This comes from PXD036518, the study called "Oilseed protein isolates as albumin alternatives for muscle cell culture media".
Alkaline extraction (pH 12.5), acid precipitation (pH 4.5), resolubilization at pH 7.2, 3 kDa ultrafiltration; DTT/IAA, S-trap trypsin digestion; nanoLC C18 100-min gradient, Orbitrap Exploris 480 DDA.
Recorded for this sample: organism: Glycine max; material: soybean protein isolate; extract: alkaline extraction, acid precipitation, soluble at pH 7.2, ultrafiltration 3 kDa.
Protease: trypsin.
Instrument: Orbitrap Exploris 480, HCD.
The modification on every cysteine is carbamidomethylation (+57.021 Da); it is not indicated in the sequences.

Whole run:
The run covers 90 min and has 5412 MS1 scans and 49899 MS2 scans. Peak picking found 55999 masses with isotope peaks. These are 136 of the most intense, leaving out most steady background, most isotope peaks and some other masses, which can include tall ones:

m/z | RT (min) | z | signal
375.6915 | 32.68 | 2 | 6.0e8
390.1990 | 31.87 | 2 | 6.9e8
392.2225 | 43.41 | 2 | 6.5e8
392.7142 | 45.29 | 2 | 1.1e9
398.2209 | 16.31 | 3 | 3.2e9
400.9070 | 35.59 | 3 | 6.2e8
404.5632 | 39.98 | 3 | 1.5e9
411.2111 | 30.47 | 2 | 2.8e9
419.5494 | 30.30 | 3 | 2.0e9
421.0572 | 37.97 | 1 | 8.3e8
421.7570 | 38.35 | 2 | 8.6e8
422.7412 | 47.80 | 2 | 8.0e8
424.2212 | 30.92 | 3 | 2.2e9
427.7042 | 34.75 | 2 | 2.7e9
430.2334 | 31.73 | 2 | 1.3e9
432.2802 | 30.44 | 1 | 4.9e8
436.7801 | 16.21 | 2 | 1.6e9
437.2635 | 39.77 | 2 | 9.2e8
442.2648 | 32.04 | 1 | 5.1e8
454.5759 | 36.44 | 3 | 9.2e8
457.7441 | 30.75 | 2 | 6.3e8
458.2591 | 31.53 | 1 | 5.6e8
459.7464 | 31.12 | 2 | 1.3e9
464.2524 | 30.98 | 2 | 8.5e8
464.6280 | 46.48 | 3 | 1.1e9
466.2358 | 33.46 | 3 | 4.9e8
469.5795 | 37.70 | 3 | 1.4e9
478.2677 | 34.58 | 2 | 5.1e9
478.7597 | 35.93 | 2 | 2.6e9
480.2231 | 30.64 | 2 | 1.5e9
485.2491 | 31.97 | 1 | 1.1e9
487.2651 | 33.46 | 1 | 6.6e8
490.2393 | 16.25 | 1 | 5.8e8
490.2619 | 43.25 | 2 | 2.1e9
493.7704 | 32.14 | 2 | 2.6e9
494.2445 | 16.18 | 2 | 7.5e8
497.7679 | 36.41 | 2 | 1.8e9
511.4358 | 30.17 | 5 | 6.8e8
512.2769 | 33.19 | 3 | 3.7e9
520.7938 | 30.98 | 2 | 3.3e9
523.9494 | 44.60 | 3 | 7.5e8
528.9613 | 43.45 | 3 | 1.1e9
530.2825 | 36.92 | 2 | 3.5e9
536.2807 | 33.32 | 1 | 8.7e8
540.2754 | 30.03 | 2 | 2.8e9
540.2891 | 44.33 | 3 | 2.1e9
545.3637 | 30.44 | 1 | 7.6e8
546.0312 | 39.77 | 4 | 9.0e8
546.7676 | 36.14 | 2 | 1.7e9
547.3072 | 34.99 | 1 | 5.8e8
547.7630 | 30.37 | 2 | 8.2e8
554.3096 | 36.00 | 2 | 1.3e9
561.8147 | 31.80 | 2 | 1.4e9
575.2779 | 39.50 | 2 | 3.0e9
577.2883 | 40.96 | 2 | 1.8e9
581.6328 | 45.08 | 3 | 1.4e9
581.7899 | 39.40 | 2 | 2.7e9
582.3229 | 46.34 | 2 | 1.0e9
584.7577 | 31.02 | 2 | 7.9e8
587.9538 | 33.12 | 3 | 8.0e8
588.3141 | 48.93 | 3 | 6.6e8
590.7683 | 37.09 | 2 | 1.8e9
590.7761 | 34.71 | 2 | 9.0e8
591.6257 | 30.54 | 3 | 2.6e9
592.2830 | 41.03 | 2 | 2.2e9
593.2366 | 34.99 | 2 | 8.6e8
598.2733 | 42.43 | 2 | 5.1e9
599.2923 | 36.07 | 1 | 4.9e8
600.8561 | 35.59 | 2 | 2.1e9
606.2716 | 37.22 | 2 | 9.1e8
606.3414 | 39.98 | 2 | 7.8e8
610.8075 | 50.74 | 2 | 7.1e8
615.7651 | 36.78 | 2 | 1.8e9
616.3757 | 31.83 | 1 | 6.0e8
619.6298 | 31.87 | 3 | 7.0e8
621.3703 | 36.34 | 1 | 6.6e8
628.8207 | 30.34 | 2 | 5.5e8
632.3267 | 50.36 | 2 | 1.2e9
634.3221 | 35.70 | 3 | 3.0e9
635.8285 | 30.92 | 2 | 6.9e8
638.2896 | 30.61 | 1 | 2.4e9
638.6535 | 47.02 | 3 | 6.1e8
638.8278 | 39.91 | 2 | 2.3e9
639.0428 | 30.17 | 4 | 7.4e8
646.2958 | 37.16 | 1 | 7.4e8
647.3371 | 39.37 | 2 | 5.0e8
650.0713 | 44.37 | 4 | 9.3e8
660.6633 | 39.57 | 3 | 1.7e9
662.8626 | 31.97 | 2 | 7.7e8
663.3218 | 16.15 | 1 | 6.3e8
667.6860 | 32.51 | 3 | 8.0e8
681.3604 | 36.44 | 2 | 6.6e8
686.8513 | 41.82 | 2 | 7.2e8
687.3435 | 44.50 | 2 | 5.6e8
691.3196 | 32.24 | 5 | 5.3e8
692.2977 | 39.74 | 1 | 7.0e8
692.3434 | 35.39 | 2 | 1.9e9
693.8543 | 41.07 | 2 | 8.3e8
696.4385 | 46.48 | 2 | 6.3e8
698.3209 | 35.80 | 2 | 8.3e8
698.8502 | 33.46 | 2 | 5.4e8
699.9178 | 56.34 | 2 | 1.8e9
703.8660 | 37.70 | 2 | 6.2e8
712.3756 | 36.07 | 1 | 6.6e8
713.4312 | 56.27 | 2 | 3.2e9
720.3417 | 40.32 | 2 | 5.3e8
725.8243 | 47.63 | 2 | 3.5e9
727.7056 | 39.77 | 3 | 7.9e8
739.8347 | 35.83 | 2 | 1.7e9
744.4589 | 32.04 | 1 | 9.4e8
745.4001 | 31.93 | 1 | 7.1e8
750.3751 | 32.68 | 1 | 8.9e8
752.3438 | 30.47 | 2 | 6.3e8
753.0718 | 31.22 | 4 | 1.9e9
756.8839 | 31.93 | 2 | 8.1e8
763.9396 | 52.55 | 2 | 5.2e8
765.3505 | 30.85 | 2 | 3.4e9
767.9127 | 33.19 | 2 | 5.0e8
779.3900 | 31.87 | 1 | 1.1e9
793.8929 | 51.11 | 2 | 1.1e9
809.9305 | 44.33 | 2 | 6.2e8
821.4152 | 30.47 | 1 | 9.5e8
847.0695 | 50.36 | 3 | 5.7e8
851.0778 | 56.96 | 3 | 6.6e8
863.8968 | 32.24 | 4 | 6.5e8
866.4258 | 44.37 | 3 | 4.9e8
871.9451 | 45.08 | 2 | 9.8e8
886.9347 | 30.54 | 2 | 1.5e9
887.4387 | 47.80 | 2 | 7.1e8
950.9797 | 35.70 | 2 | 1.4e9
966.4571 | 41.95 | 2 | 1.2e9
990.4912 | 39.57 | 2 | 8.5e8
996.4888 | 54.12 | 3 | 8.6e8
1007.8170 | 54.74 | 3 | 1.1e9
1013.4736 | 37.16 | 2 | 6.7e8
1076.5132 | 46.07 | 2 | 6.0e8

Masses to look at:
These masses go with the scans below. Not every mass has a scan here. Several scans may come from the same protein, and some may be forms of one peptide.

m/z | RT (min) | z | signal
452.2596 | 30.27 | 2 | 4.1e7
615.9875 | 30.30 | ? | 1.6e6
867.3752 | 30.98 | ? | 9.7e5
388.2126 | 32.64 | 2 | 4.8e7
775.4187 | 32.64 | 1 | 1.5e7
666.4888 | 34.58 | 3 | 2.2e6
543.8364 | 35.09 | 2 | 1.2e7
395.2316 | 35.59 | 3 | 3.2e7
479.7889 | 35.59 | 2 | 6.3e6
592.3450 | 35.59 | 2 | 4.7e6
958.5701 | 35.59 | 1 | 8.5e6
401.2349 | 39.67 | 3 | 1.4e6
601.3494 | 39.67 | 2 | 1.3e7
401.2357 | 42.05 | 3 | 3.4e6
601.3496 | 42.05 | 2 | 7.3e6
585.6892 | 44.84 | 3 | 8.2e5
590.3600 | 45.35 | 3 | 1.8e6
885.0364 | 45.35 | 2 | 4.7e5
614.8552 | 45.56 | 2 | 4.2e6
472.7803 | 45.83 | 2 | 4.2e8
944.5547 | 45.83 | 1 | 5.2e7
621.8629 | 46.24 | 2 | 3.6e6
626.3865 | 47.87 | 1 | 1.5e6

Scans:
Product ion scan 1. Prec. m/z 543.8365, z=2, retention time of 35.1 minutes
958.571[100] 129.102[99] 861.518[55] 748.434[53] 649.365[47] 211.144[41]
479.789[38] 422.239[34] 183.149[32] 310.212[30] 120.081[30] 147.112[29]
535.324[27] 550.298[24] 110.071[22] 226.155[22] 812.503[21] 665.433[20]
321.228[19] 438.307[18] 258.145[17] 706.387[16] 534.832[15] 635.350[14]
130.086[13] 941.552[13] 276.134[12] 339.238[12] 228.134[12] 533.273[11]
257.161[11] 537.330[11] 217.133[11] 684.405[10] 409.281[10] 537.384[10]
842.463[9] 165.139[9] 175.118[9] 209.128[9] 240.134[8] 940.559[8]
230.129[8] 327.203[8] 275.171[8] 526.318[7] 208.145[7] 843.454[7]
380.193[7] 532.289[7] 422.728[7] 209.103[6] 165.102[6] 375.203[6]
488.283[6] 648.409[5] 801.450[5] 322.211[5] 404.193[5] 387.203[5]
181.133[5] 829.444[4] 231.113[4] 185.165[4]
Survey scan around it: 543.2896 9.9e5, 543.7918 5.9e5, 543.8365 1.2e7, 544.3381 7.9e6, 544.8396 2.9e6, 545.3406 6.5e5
Peak labels:
y1+	147.112
y2+	275.171
y3+	422.239
y4+	550.298
y5+	649.365
y6+	748.434
y7+	861.518
y8+	958.571
y8++	479.789
b2+	226.155
b3+	339.238
b4+	438.307
b6+	665.433
b7+	812.503
b8+	940.559
y1-H2O+	129.102
y1-NH3+	130.086
y2-H2O+	257.161
y2-NH3+	258.145
y4-H2O+	532.289
y4-NH3+	533.273
y8-NH3+	941.552
b2-H2O+	208.145
b2-NH3+	209.128
b3-H2O+	321.228
b3-NH3+	322.211
b4-NH3++	211.144
b6-NH3+	648.409
p-H2O++	534.832
p-NH3++	535.324
int VQ	228.134
int QF	276.134
int PLV	310.212
int VVQ	327.203
int VQF	375.203
int QFQ	404.193
int PLVV	409.281
int PLVVQF	684.405
imm F	120.081
Candidate peptides:
* KPLVVQFQK (secure)
Source protein: Trypsin inhibitor A (KTI3, P01070) (or a close relative)

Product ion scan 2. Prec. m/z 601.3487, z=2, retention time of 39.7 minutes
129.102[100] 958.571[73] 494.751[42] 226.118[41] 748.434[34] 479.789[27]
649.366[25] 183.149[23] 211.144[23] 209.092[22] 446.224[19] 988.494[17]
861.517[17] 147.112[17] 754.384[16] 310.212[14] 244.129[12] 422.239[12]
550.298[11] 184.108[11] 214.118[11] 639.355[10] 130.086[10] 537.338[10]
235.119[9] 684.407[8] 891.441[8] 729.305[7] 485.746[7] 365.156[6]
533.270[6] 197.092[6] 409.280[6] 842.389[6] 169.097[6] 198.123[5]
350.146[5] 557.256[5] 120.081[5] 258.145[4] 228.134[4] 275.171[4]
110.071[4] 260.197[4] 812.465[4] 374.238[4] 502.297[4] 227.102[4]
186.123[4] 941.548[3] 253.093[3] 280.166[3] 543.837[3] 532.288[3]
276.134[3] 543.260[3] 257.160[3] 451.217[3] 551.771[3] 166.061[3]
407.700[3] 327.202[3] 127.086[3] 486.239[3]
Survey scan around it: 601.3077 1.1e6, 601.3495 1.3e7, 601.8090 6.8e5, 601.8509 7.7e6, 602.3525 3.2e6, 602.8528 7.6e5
Relative to scan 1, the neutral mass is about 115.02 Da heavier. Recurring here: that scan's y2+, y3+, y4+, y5+, y6+, y7+, y8+ and y8++.
Peak labels:
y1+	147.112
y2+	275.171
y3+	422.239
y4+	550.298
y5+	649.366
y6+	748.434
y7+	861.517
y8+	958.571
y8++	479.789
y9++	543.837
b2+	244.129
y1-H2O+	129.102
y1-NH3+	130.086
y2-H2O+	257.160
y2-NH3+	258.145
y4-H2O+	532.288
y4-NH3+	533.270
y8-NH3+	941.548
b2-H2O+	226.118
b2-NH3+	227.102
int PLV	310.212
int VVQ	327.202
int PLVV	409.280
int PLVVQ	537.338
int PLVVQF	684.407
imm F	120.081
Candidate peptides:
* N(deam)KPLVVQFQK (secure)
Source protein: Trypsin inhibitor A (KTI3, P01070) (or a close relative)

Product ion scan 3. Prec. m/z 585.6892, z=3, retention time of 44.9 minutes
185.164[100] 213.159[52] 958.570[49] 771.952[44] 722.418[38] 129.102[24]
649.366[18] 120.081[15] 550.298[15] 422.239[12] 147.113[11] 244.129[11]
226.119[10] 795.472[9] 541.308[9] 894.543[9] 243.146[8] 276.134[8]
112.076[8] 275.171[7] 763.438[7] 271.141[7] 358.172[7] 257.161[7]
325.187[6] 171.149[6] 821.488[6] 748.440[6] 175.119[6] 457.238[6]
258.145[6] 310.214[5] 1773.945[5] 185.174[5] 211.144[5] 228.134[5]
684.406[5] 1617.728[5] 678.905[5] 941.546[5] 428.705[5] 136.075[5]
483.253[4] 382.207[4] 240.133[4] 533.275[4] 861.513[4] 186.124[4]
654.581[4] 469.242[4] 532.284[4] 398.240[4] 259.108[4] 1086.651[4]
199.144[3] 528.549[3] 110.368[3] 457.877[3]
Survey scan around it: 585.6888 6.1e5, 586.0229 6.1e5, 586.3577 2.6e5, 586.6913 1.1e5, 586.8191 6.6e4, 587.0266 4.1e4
Relative to scan 1, the neutral mass is about 668.39 Da heavier. The peaks in common include scan 1's y1+, y2+, y3+, y4+, y5+, y6+, y7+ and y8+. Moved by the same mass: that scan's b2+ to 894.543 (b8+ here).
Peak labels:
y1+	147.113
y2+	275.171
y3+	422.239
y4+	550.298
y5+	649.366
y5++	325.187
y6+	748.440
y7+	861.513
y8+	958.570
y11++	678.905
y12++	722.418
y13++	771.952
y14++	821.488
b2+	213.159
b8+	894.543
y1-H2O+	129.102
y2-H2O+	257.161
y2-NH3+	258.145
y4-H2O+	532.284
y4-NH3+	533.275
y8-NH3+	941.546
y13-NH3++	763.438
a2+	185.164
int VV-CO	171.149
int VV	199.144
int PL	211.144
int SK(fo)-H2O	226.119
int VQ	228.134
int NK	243.146
int SK(fo)	244.129
int K(fo)N	271.141
int QF	276.134
int PLV	310.214
int SK(fo)N	358.172
int VSK(fo)N	457.238
int PLVVQF	684.406
imm F	120.081
Candidate peptides:
* LVVSK(fo)NKPLVVQFQK (favoured)
* LVVSKNK(fo)PLVVQFQK (outside chance)
Source protein: Trypsin inhibitor A (KTI3, P01070) (or a close relative)

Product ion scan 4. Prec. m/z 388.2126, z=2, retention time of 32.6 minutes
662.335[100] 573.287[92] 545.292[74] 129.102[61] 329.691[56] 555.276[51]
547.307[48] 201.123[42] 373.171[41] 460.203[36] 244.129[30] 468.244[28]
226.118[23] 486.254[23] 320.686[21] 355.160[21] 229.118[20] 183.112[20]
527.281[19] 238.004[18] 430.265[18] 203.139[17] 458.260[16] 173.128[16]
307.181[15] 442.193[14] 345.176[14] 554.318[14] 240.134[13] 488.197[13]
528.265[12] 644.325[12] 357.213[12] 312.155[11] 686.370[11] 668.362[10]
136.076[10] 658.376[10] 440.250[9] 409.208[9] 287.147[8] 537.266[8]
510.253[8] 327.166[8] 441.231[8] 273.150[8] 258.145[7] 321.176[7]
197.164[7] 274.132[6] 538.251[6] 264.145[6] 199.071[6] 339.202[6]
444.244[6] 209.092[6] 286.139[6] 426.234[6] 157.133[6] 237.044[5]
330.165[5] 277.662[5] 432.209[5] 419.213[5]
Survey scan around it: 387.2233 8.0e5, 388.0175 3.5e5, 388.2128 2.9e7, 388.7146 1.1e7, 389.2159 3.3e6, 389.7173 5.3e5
Peak labels:
y2+	203.139
y4+	419.213
y5+	547.307
y6+	662.335
b2+	229.118
b3+	357.213
b4+	486.254
b5+	573.287
b5++	287.147
b6+	686.370
y6-H2O+	644.325
b3-H2O+	339.202
b4-H2O+	468.244
b5-H2O+	555.276
b6-H2O+	668.362
a2+	201.123
a4+	458.260
a5+	545.292
a6+	658.376
int ESL-H2O	312.155
int KES-H2O	327.166
int ESL	330.165
int KES	345.176
int DKE-H2O	355.160
int DKE	373.171
int DKES	460.203
Candidate peptides:
* LDKESLA (secure)
Source protein: Trypsin inhibitor A (KTI3, P01070)

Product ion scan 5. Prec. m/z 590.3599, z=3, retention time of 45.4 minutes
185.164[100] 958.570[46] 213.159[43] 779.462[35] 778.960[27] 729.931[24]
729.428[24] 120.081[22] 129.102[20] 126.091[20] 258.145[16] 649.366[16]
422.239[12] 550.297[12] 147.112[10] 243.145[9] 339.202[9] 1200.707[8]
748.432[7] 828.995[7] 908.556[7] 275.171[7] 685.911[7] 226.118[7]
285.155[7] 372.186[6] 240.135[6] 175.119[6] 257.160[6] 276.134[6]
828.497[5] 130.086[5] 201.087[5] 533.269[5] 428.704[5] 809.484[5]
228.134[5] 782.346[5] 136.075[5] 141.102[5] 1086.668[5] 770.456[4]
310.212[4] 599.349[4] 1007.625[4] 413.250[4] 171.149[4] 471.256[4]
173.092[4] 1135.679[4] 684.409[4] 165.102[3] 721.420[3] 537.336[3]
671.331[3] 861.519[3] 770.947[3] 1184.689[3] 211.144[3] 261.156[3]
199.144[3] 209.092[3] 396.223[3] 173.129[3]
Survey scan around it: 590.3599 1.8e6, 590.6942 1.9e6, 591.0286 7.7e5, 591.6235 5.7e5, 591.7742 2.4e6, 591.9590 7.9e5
Against scan 1, this peptide measures about 682.40 Da heavier. Shared peaks include that scan's y1+, y2+, y3+, y4+, y5+, y6+, y7+ and y8+. Moved by the same mass: that scan's b2+ to 908.556 (b8+ here).
Peak labels:
y1+	147.112
y2+	275.171
y3+	422.239
y4+	550.297
y5+	649.366
y6+	748.432
y7+	861.519
y8+	958.570
y9+	1086.668
y10+	1200.707
y11++	685.911
y12++	729.428
y13++	778.960
y14++	828.497
b2+	213.159
b8+	908.556
y1-H2O+	129.102
y1-NH3+	130.086
y2-H2O+	257.160
y2-NH3+	258.145
y4-NH3+	533.269
a2+	185.164
int VV-CO	171.149
int VV	199.144
int PL	211.144
int VQ	228.134
int NK	243.145
int QF	276.134
int K(ac)N	285.155
int PLV	310.212
int SK(ac)N	372.186
int K(ac)NK	413.250
int VSK(ac)N	471.256
int PLVVQ	537.336
int PLVVQF	684.409
imm F	120.081
imm K(ac)-NH3	126.091
y12++ M+1	729.931
y13++ M+1	779.462
y14++ M+1	828.995
Candidate peptides:
* LVVSK(ac)NKPLVVQFQK (probable)
Source protein: Trypsin inhibitor A (KTI3, P01070) (or a close relative)

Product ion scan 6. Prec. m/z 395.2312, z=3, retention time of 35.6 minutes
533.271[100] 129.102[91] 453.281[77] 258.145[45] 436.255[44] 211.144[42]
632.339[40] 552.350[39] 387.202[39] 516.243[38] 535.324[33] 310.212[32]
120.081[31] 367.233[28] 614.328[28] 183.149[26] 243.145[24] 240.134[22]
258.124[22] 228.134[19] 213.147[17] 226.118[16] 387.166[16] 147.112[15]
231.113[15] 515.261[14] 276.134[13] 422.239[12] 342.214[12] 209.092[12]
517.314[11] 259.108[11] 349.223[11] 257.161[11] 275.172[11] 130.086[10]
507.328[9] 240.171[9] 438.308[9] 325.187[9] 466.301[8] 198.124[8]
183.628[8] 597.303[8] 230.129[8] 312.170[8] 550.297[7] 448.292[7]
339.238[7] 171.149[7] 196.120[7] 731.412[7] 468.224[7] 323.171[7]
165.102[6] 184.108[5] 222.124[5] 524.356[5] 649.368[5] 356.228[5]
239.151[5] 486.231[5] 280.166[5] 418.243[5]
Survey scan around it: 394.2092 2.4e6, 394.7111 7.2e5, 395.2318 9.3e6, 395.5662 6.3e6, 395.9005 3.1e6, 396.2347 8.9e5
Peak labels: -
Candidate peptides: no confident match

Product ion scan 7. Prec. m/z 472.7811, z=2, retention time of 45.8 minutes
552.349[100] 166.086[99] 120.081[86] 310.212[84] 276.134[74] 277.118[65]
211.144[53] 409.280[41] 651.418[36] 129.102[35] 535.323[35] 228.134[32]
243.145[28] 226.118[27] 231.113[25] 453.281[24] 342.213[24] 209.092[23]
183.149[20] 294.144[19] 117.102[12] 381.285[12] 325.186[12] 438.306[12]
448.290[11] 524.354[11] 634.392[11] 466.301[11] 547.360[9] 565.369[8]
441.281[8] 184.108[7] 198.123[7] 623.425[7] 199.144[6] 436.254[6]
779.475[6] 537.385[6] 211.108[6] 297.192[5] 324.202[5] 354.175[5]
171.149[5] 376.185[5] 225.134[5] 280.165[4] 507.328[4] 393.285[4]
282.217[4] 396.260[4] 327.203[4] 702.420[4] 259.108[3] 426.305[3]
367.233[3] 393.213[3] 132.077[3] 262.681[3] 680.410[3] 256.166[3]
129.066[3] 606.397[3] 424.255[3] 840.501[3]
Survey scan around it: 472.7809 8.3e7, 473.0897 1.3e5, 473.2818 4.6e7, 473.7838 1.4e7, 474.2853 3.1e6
Peak labels:
y1+	166.086
y2+	294.144
y3+	393.213
y6+	702.420
b2+	243.145
b4+	453.281
b5+	552.349
b6+	651.418
b7+	779.475
y2-H2O+	276.134
y2-NH3+	277.118
y3-NH3+	376.185
b2-H2O+	225.134
b2-NH3+	226.118
b4-NH3+	436.254
b5-NH3+	535.323
b6-NH3+	634.392
a5+	524.354
a6+	623.425
int VV-CO	171.149
int PL-CO	183.149
int VV	199.144
int PL	211.144
int VQ	228.134
int PLV	310.212
int VVQ	327.203
int PLVV	409.280
int KPLV	438.306
imm F	120.081
Candidate peptides:
* NKPLVVQF (secure)
Source protein: Trypsin inhibitor A (KTI3, P01070) (or a close relative)

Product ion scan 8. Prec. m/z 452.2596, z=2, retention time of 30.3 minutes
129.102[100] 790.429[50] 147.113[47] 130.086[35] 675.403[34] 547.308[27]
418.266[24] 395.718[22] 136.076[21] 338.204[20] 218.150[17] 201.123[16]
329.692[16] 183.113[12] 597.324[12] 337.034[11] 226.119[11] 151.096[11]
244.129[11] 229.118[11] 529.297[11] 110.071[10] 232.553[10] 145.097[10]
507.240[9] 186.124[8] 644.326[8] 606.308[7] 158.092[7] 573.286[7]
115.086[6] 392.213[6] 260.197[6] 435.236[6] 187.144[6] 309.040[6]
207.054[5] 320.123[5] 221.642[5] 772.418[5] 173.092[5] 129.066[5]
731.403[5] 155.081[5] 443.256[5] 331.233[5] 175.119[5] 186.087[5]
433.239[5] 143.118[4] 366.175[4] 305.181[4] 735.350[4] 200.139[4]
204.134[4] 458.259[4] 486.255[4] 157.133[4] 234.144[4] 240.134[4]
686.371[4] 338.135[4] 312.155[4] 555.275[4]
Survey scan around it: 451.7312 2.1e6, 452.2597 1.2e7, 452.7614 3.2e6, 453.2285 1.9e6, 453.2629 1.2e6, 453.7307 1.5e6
Against scan 4, the neutral mass is about 128.09 Da heavier. Shared peaks include scan 4's b2+, b4+, b5+ and b6+. Moved by the same mass: that scan's y2+ to 331.233 (y3+ here), y4+ to 547.308 (y5+ here), y5+ to 675.403 (y6+ here), y6+ to 790.429 (y7+ here).
Peak labels:
y1+	147.113
y2+	218.150
y3+	331.233
y4+	418.266
y5+	547.308
y6+	675.403
y6++	338.204
y7+	790.429
y7++	395.718
b2+	229.118
b4+	486.255
b5+	573.286
b6+	686.371
y1-H2O+	129.102
y1-NH3+	130.086
y2-H2O+	200.139
y5-H2O+	529.297
y6-NH3++	329.692
y7-H2O+	772.418
b5-H2O+	555.275
a2+	201.123
a4+	458.259
p-H2O++	443.256
int DK	244.129
Candidate peptides:
* LDKESLAK (secure)
Source protein: Trypsin inhibitor A (KTI3, P01070)

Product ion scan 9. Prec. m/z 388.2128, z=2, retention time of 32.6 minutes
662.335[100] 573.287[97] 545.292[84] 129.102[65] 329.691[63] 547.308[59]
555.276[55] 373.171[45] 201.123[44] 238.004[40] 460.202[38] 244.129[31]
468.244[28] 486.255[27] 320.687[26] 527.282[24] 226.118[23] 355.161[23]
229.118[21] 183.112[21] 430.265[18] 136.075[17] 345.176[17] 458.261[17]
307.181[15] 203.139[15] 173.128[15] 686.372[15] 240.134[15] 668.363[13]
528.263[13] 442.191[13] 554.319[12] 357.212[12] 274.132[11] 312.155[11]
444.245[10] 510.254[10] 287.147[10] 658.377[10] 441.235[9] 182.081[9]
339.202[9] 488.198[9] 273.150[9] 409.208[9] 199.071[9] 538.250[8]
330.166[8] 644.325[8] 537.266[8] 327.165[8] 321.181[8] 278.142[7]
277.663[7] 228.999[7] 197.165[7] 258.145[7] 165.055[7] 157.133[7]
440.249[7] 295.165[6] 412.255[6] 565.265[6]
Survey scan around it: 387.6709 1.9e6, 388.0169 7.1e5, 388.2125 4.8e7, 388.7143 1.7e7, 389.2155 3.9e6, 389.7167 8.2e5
The same precursor as scan 4 and at about the same time. The peaks in common include scan 4's b3+, b4+, b5+, b5++, b6+, y2+, y5+ and y6+.
Peak labels:
y2+	203.139
y5+	547.308
y6+	662.335
b2+	229.118
b3+	357.212
b4+	486.255
b5+	573.287
b5++	287.147
b6+	686.372
y6-H2O+	644.325
b3-H2O+	339.202
b4-H2O+	468.244
b5-H2O+	555.276
b5-H2O++	278.142
b6-H2O+	668.363
a2+	201.123
a4+	458.261
a5+	545.292
a6+	658.377
int ESL-H2O	312.155
int KES-H2O	327.165
int ESL	330.166
int KES	345.176
int DKE-H2O	355.161
int DKE	373.171
int DKES	460.202
Candidate peptides:
* LDKESLA (secure)
Source protein: Trypsin inhibitor A (KTI3, P01070)

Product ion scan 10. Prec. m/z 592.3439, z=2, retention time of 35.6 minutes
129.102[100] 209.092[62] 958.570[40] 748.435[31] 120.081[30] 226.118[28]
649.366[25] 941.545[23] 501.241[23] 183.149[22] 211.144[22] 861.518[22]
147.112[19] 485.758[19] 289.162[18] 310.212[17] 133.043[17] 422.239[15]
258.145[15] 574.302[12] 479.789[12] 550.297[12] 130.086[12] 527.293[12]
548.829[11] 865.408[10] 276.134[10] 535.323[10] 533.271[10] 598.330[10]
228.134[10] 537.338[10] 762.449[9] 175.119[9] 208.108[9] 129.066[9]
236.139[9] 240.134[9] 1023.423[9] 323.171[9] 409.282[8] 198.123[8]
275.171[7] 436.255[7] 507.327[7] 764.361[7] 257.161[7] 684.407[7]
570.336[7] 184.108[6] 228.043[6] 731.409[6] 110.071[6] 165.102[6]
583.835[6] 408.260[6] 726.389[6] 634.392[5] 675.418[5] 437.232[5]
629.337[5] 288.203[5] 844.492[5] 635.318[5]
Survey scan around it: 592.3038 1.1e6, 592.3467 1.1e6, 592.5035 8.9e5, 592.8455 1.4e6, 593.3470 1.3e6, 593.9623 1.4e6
Relative to scan 2, the neutral mass is about 18.01 Da lighter. Shared peaks include that scan's y2+, y3+, y4+, y5+, y6+, y7+, y8+ and y8++. Shifted by that mass: scan 2's b2+ to 226.118.
Peak labels:
y1+	147.112
y2+	275.171
y3+	422.239
y4+	550.297
y5+	649.366
y6+	748.435
y7+	861.518
y8+	958.570
y8++	479.789
b2+	226.118
b3+	323.171
b4+	436.255
b5+	535.323
b6+	634.392
b7+	762.449
y1-H2O+	129.102
y1-NH3+	130.086
y2-H2O+	257.161
y2-NH3+	258.145
y4-NH3+	533.271
y6-NH3+	731.409
y7-NH3+	844.492
y8-NH3+	941.545
b2-H2O+	208.108
b2-NH3+	209.092
a2+	198.123
a4+	408.260
a5+	507.327
p-NH3++	583.835
int PL-CO	183.149
int PL	211.144
int VQ	228.134
int QF	276.134
int PLV	310.212
int PLVV	409.282
int PLVVQ	537.338
int PLVVQF	684.407
imm F	120.081
Candidate peptides:
* N(-nh3)KPLVVQFQK (favoured)
Source protein: Trypsin inhibitor A (KTI3, P01070) (or a close relative), if the peptide is right

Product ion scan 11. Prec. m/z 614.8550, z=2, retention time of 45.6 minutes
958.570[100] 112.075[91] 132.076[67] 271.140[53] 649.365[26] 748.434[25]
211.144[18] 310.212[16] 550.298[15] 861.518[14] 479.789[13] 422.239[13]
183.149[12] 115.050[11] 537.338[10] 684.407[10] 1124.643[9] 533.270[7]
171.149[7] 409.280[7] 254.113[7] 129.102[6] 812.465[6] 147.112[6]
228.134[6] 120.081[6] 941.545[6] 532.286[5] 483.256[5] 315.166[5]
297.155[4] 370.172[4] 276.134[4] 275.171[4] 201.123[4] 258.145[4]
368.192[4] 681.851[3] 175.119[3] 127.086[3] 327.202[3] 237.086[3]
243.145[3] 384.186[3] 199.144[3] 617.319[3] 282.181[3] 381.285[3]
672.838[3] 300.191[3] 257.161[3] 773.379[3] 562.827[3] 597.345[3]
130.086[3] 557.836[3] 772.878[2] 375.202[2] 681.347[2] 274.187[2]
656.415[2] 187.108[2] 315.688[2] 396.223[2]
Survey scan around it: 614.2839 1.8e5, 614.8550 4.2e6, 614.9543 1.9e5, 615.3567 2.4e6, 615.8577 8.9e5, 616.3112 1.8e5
Relative to scan 2, this peptide measures about 27.01 Da heavier. Shared peaks include that scan's y2+, y3+, y4+, y5+, y6+, y7+, y8+ and y8++. Moved by the same mass: scan 2's b2+ to 271.140.
Peak labels:
y1+	147.112
y2+	275.171
y3+	422.239
y4+	550.298
y5+	649.365
y6+	748.434
y7+	861.518
y8+	958.570
y8++	479.789
y9++	557.836
b2+	271.140
b3+	368.192
y1-H2O+	129.102
y1-NH3+	130.086
y2-H2O+	257.161
y2-NH3+	258.145
y4-H2O+	532.286
y4-NH3+	533.270
y8-NH3+	941.545
b2-NH3+	254.113
a2+	243.145
int VV-CO	171.149
int PL-CO	183.149
int VV	199.144
int PL	211.144
int VQ	228.134
int QF	276.134
int PLV	310.212
int VVQ	327.202
int VQF	375.202
int PLVV	409.280
int PLVVQ	537.338
int PLVVQF	684.407
imm F	120.081
Candidate peptides:
* NK(fo)PLVVQFQK (probable)
Source protein: Trypsin inhibitor A (KTI3, P01070) (or a close relative)

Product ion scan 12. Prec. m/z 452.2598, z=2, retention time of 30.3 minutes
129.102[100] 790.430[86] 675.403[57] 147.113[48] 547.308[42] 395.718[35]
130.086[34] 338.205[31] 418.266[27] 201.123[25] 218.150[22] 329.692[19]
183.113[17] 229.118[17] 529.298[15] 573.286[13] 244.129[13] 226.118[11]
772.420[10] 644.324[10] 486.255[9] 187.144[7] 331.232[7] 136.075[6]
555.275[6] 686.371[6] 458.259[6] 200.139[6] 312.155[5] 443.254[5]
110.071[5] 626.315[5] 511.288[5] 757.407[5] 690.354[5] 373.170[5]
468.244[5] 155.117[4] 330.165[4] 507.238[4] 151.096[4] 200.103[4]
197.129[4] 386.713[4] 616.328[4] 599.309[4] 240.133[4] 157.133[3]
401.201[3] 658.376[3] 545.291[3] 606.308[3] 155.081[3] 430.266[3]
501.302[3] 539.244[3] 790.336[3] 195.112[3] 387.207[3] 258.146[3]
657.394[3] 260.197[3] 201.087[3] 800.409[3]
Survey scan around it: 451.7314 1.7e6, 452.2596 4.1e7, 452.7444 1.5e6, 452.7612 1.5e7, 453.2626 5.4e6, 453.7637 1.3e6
Same precursor as scan 8 and at about the same time. Shared peaks include that scan's y2+, y3+, y4+, y5+, y6+, y6++, y7+ and y7++.
Peak labels:
y1+	147.113
y2+	218.150
y3+	331.232
y4+	418.266
y5+	547.308
y6+	675.403
y6++	338.205
y7+	790.430
y7++	395.718
b2+	229.118
b4+	486.255
b5+	573.286
b6+	686.371
b7+	757.407
y1-H2O+	129.102
y1-NH3+	130.086
y2-H2O+	200.139
y5-H2O+	529.298
y6-H2O+	657.394
y6-NH3+	658.376
y6-NH3++	329.692
y7-H2O+	772.420
y7-H2O++	386.713
y7-NH3++	387.207
b4-H2O+	468.244
b5-H2O+	555.275
a2+	201.123
a4+	458.259
a5+	545.291
p-H2O++	443.254
int KE-H2O	240.133
int DK	244.129
int KE	258.146
int ESL-H2O	312.155
int ESL	330.165
int DKE	373.170
int ESLA	401.201
Candidate peptides:
* LDKESLAK (secure)
Source protein: Trypsin inhibitor A (KTI3, P01070)

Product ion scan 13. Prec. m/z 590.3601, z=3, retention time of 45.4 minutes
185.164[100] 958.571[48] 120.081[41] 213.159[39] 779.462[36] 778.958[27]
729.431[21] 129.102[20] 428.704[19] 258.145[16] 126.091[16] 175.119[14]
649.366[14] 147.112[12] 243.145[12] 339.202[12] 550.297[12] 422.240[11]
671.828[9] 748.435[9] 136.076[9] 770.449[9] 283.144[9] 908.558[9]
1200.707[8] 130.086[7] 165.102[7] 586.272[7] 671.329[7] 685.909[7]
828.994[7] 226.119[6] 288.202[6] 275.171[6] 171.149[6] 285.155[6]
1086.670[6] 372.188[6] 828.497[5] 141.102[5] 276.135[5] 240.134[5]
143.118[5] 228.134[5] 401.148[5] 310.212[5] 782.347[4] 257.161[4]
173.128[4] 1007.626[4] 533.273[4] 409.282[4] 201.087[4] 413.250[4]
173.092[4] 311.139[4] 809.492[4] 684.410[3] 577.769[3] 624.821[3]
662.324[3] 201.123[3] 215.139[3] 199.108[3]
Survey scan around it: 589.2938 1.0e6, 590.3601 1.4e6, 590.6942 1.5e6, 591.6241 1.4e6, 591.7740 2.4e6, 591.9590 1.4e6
The same precursor as scan 5 and at about the same time. Recurring here: that scan's y6+, y8+, y9+, y10+, y11++, y12++, y13++ and y14++.
Peak labels:
y1+	147.112
y2+	275.171
y3+	422.240
y4+	550.297
y5+	649.366
y6+	748.435
y8+	958.571
y9+	1086.670
y10+	1200.707
y11++	685.909
y12++	729.431
y13++	778.958
y14++	828.497
b2+	213.159
b8+	908.558
y1-H2O+	129.102
y1-NH3+	130.086
y2-H2O+	257.161
y2-NH3+	258.145
y4-NH3+	533.273
y13-NH3++	770.449
a2+	185.164
int VQ	228.134
int NK	243.145
int QF	276.135
int K(ac)N	285.155
int PLV	310.212
int SK(ac)N	372.188
int PLVV	409.282
int K(ac)NK	413.250
int PLVVQF	684.410
imm F	120.081
imm K(ac)-NH3	126.091
imm K(ac)	143.118
y13++ M+1	779.462
y14++ M+1	828.994
Candidate peptides:
* LVVSK(ac)NKPLVVQFQK (probable)
Source protein: Trypsin inhibitor A (KTI3, P01070) (or a close relative)

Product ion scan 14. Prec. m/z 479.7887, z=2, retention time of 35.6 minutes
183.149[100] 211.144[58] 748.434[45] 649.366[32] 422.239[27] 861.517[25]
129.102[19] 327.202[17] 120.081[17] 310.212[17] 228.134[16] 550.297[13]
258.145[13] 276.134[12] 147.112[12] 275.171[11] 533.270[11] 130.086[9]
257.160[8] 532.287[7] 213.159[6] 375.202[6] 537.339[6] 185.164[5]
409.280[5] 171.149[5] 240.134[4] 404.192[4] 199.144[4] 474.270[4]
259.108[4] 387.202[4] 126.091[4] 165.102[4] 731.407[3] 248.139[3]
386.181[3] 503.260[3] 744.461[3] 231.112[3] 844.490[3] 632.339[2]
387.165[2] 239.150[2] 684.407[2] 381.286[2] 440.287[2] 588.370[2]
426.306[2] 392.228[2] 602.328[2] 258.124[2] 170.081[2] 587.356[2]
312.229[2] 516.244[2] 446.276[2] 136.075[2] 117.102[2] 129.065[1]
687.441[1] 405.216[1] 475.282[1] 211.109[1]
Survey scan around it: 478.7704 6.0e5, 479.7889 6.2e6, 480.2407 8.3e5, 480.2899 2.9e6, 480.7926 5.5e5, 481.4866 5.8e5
Against scan 1, the neutral mass is about 128.10 Da lighter. The peaks in common include that scan's y1+, y2+, y3+, y4+, y5+, y6+ and y7+. Moved by the same mass: that scan's b3+ to 211.144 (b2+ here), b4+ to 310.212 (b3+ here), b6+ to 537.339 (b5+ here), b7+ to 684.407 (b6+ here).
Peak labels:
y1+	147.112
y2+	275.171
y3+	422.239
y4+	550.297
y5+	649.366
y6+	748.434
y7+	861.517
b2+	211.144
b3+	310.212
b4+	409.280
b5+	537.339
b6+	684.407
y1-H2O+	129.102
y1-NH3+	130.086
y2-H2O+	257.160
y2-NH3+	258.145
y3-NH3+	405.216
y4-H2O+	532.287
y4-NH3+	533.270
y5-NH3+	632.339
y6-NH3+	731.407
y7-NH3+	844.490
a2+	183.149
a4+	381.286
int VV-CO	171.149
int LV-CO	185.164
int VV	199.144
int LV	213.159
int VQ	228.134
int QF-CO	248.139
int QF	276.134
int LVV	312.229
int VVQ	327.202
int VQF	375.202
int QFQ	404.192
int LVVQ	440.287
int VVQF	474.270
int VQFQ	503.260
imm F	120.081
Candidate peptides:
* PLVVQFQK (secure)
Source protein: Trypsin inhibitor A (KTI3, P01070) (or a close relative)

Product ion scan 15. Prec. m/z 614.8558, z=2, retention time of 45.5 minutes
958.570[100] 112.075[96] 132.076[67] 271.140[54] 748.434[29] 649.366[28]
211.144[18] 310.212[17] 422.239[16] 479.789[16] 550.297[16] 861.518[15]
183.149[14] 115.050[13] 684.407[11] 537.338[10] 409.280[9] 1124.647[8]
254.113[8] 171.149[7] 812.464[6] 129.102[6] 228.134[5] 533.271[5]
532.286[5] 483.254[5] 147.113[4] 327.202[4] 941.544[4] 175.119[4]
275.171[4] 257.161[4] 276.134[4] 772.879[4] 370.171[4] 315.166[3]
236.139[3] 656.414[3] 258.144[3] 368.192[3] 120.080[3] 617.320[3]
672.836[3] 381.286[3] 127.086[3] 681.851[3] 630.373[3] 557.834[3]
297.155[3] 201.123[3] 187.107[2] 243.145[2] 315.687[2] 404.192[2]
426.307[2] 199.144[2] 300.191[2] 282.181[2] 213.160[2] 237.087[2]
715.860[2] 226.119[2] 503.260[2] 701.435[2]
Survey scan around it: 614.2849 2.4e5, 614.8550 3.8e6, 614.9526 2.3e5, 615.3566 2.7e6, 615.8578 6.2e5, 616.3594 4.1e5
The same precursor as scan 11 and at about the same time. The peaks in common include scan 11's y3+, y4+, y5+, y6+, y7+, y8+, y8++ and y9++.
Peak labels:
y1+	147.113
y2+	275.171
y3+	422.239
y4+	550.297
y5+	649.366
y6+	748.434
y7+	861.518
y8+	958.570
y8++	479.789
y9++	557.834
b2+	271.140
b3+	368.192
y1-H2O+	129.102
y2-H2O+	257.161
y2-NH3+	258.144
y4-H2O+	532.286
y4-NH3+	533.271
y8-NH3+	941.544
b2-NH3+	254.113
a2+	243.145
int VV-CO	171.149
int PL-CO	183.149
int VV	199.144
int PL	211.144
int LV	213.160
int VQ	228.134
int QF	276.134
int PLV	310.212
int VVQ	327.202
int QFQ	404.192
int PLVV	409.280
int VQFQ	503.260
int PLVVQ	537.338
int PLVVQF	684.407
imm F	120.080
Candidate peptides:
* NK(fo)PLVVQFQK (probable)
Source protein: Trypsin inhibitor A (KTI3, P01070) (or a close relative)

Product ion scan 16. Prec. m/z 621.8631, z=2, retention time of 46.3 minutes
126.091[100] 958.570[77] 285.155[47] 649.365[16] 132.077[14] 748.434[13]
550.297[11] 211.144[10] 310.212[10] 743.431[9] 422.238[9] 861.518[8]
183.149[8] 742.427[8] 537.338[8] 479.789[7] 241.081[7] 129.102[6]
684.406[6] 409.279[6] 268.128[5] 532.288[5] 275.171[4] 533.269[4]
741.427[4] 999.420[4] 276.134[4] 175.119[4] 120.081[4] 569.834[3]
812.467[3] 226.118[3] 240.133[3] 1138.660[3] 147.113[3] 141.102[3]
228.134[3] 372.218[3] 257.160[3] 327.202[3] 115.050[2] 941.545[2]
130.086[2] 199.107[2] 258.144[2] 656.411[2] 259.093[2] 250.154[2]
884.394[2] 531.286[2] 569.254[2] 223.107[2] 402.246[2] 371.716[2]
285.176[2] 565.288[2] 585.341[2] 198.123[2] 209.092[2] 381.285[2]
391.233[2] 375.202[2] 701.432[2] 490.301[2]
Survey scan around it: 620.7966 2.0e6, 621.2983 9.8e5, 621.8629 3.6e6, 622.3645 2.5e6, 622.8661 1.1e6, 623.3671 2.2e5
Compared with scan 5, the neutral mass is about 526.35 Da lighter. Shared peaks include scan 5's y1+, y2+, y3+, y4+, y5+, y6+, y7+ and y8+.
Peak labels:
y1+	147.113
y2+	275.171
y3+	422.238
y4+	550.297
y5+	649.365
y6+	748.434
y7+	861.518
y8+	958.570
y8++	479.789
b2+	285.155
y1-H2O+	129.102
y1-NH3+	130.086
y2-NH3+	258.144
y4-H2O+	532.288
y4-NH3+	533.269
y8-NH3+	941.545
b2-NH3+	268.128
b7-H2O++	402.246
a2+	257.160
int PL-CO	183.149
int PL	211.144
int VQ	228.134
int QF	276.134
int PLV	310.212
int VVQ	327.202
int VQF	375.202
int PLVV	409.279
int PLVVQ	537.338
int PLVVQF	684.406
imm F	120.081
imm K(ac)-NH3	126.091
Candidate peptides:
* NK(ac)PLVVQFQK (probable)
Source protein: Trypsin inhibitor A (KTI3, P01070) (or a close relative)

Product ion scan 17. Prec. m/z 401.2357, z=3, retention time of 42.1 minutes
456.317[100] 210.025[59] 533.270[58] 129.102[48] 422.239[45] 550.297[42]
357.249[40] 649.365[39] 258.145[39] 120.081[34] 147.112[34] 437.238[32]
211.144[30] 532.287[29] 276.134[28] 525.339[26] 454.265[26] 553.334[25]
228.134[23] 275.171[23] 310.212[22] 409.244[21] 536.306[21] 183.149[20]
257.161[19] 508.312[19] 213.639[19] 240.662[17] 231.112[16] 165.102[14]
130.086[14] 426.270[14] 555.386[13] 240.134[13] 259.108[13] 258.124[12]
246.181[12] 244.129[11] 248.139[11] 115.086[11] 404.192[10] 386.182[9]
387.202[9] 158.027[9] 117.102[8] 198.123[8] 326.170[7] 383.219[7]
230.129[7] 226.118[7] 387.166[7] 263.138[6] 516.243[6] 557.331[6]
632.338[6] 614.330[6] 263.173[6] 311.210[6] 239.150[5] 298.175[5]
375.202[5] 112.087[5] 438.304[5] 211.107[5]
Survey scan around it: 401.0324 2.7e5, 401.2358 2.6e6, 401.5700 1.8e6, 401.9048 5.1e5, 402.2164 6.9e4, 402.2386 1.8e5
Same neutral mass as scan 2, in a different charge state, but 2 min later. The peaks in common include that scan's b2+, y1+, y2+, y3+, y4+ and y5+.
Peak labels:
y1+	147.112
y2+	275.171
y3+	422.239
y4+	550.297
y5+	649.365
b2+	244.129
b4+	454.265
b5+	553.334
y1-H2O+	129.102
y1-NH3+	130.086
y2-H2O+	257.161
y2-NH3+	258.145
y4-H2O+	532.287
y4-NH3+	533.270
y5-NH3+	632.338
b2-H2O+	226.118
b4-NH3+	437.238
b5-NH3+	536.306
a4+	426.270
a5+	525.339
int PLV	310.212
int VQF	375.202
int QFQ	404.192
int KPLV	438.304
imm F	120.081
Candidate peptides:
* N(deam)KPLVVQFQK (probable)
Source protein: Trypsin inhibitor A (KTI3, P01070) (or a close relative)

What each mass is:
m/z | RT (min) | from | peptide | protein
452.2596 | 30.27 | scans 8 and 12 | LDKESLAK | KTI3
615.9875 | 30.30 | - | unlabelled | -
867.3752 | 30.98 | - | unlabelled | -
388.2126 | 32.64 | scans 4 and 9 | LDKESLA | KTI3
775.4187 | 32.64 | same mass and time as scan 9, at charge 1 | LDKESLA | KTI3
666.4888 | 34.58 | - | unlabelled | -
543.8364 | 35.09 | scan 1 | KPLVVQFQK | KTI3 (or a close relative)
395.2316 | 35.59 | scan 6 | unlabelled | -
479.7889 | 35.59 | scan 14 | PLVVQFQK | KTI3 (or a close relative)
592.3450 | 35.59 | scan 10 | N(-nh3)KPLVVQFQK (uncertain) | KTI3 (or a close relative), if the peptide is right
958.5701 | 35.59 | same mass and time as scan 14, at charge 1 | PLVVQFQK | KTI3 (or a close relative)
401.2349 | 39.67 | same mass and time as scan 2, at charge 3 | N(deam)KPLVVQFQK | KTI3 (or a close relative)
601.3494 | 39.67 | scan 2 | N(deam)KPLVVQFQK | KTI3 (or a close relative)
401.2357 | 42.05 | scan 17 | N(deam)KPLVVQFQK | KTI3 (or a close relative)
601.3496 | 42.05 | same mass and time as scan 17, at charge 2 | N(deam)KPLVVQFQK | KTI3 (or a close relative)
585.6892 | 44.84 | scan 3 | LVVSK(fo)NKPLVVQFQK (site uncertain) | KTI3 (or a close relative)
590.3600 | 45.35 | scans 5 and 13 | LVVSK(ac)NKPLVVQFQK | KTI3 (or a close relative)
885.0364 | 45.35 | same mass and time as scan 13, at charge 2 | LVVSK(ac)NKPLVVQFQK | KTI3 (or a close relative)
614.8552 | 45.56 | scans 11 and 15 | NK(fo)PLVVQFQK | KTI3 (or a close relative)
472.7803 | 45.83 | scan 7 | NKPLVVQF | KTI3 (or a close relative)
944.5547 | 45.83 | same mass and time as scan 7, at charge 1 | NKPLVVQF | KTI3 (or a close relative)
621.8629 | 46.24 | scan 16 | NK(ac)PLVVQFQK | KTI3 (or a close relative)
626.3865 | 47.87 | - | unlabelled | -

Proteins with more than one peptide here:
- Scans 1, 2, 3, 4, 5, 7, 8, 9, 11, 12, 13, 14, 15, 16 and 17: 7 peptides of Trypsin inhibitor A (KTI3, P01070). These scans cover residues 185-207 of its 216 residues. 5 of the peptides could also come from a close relative. Scan 10 may belong here too.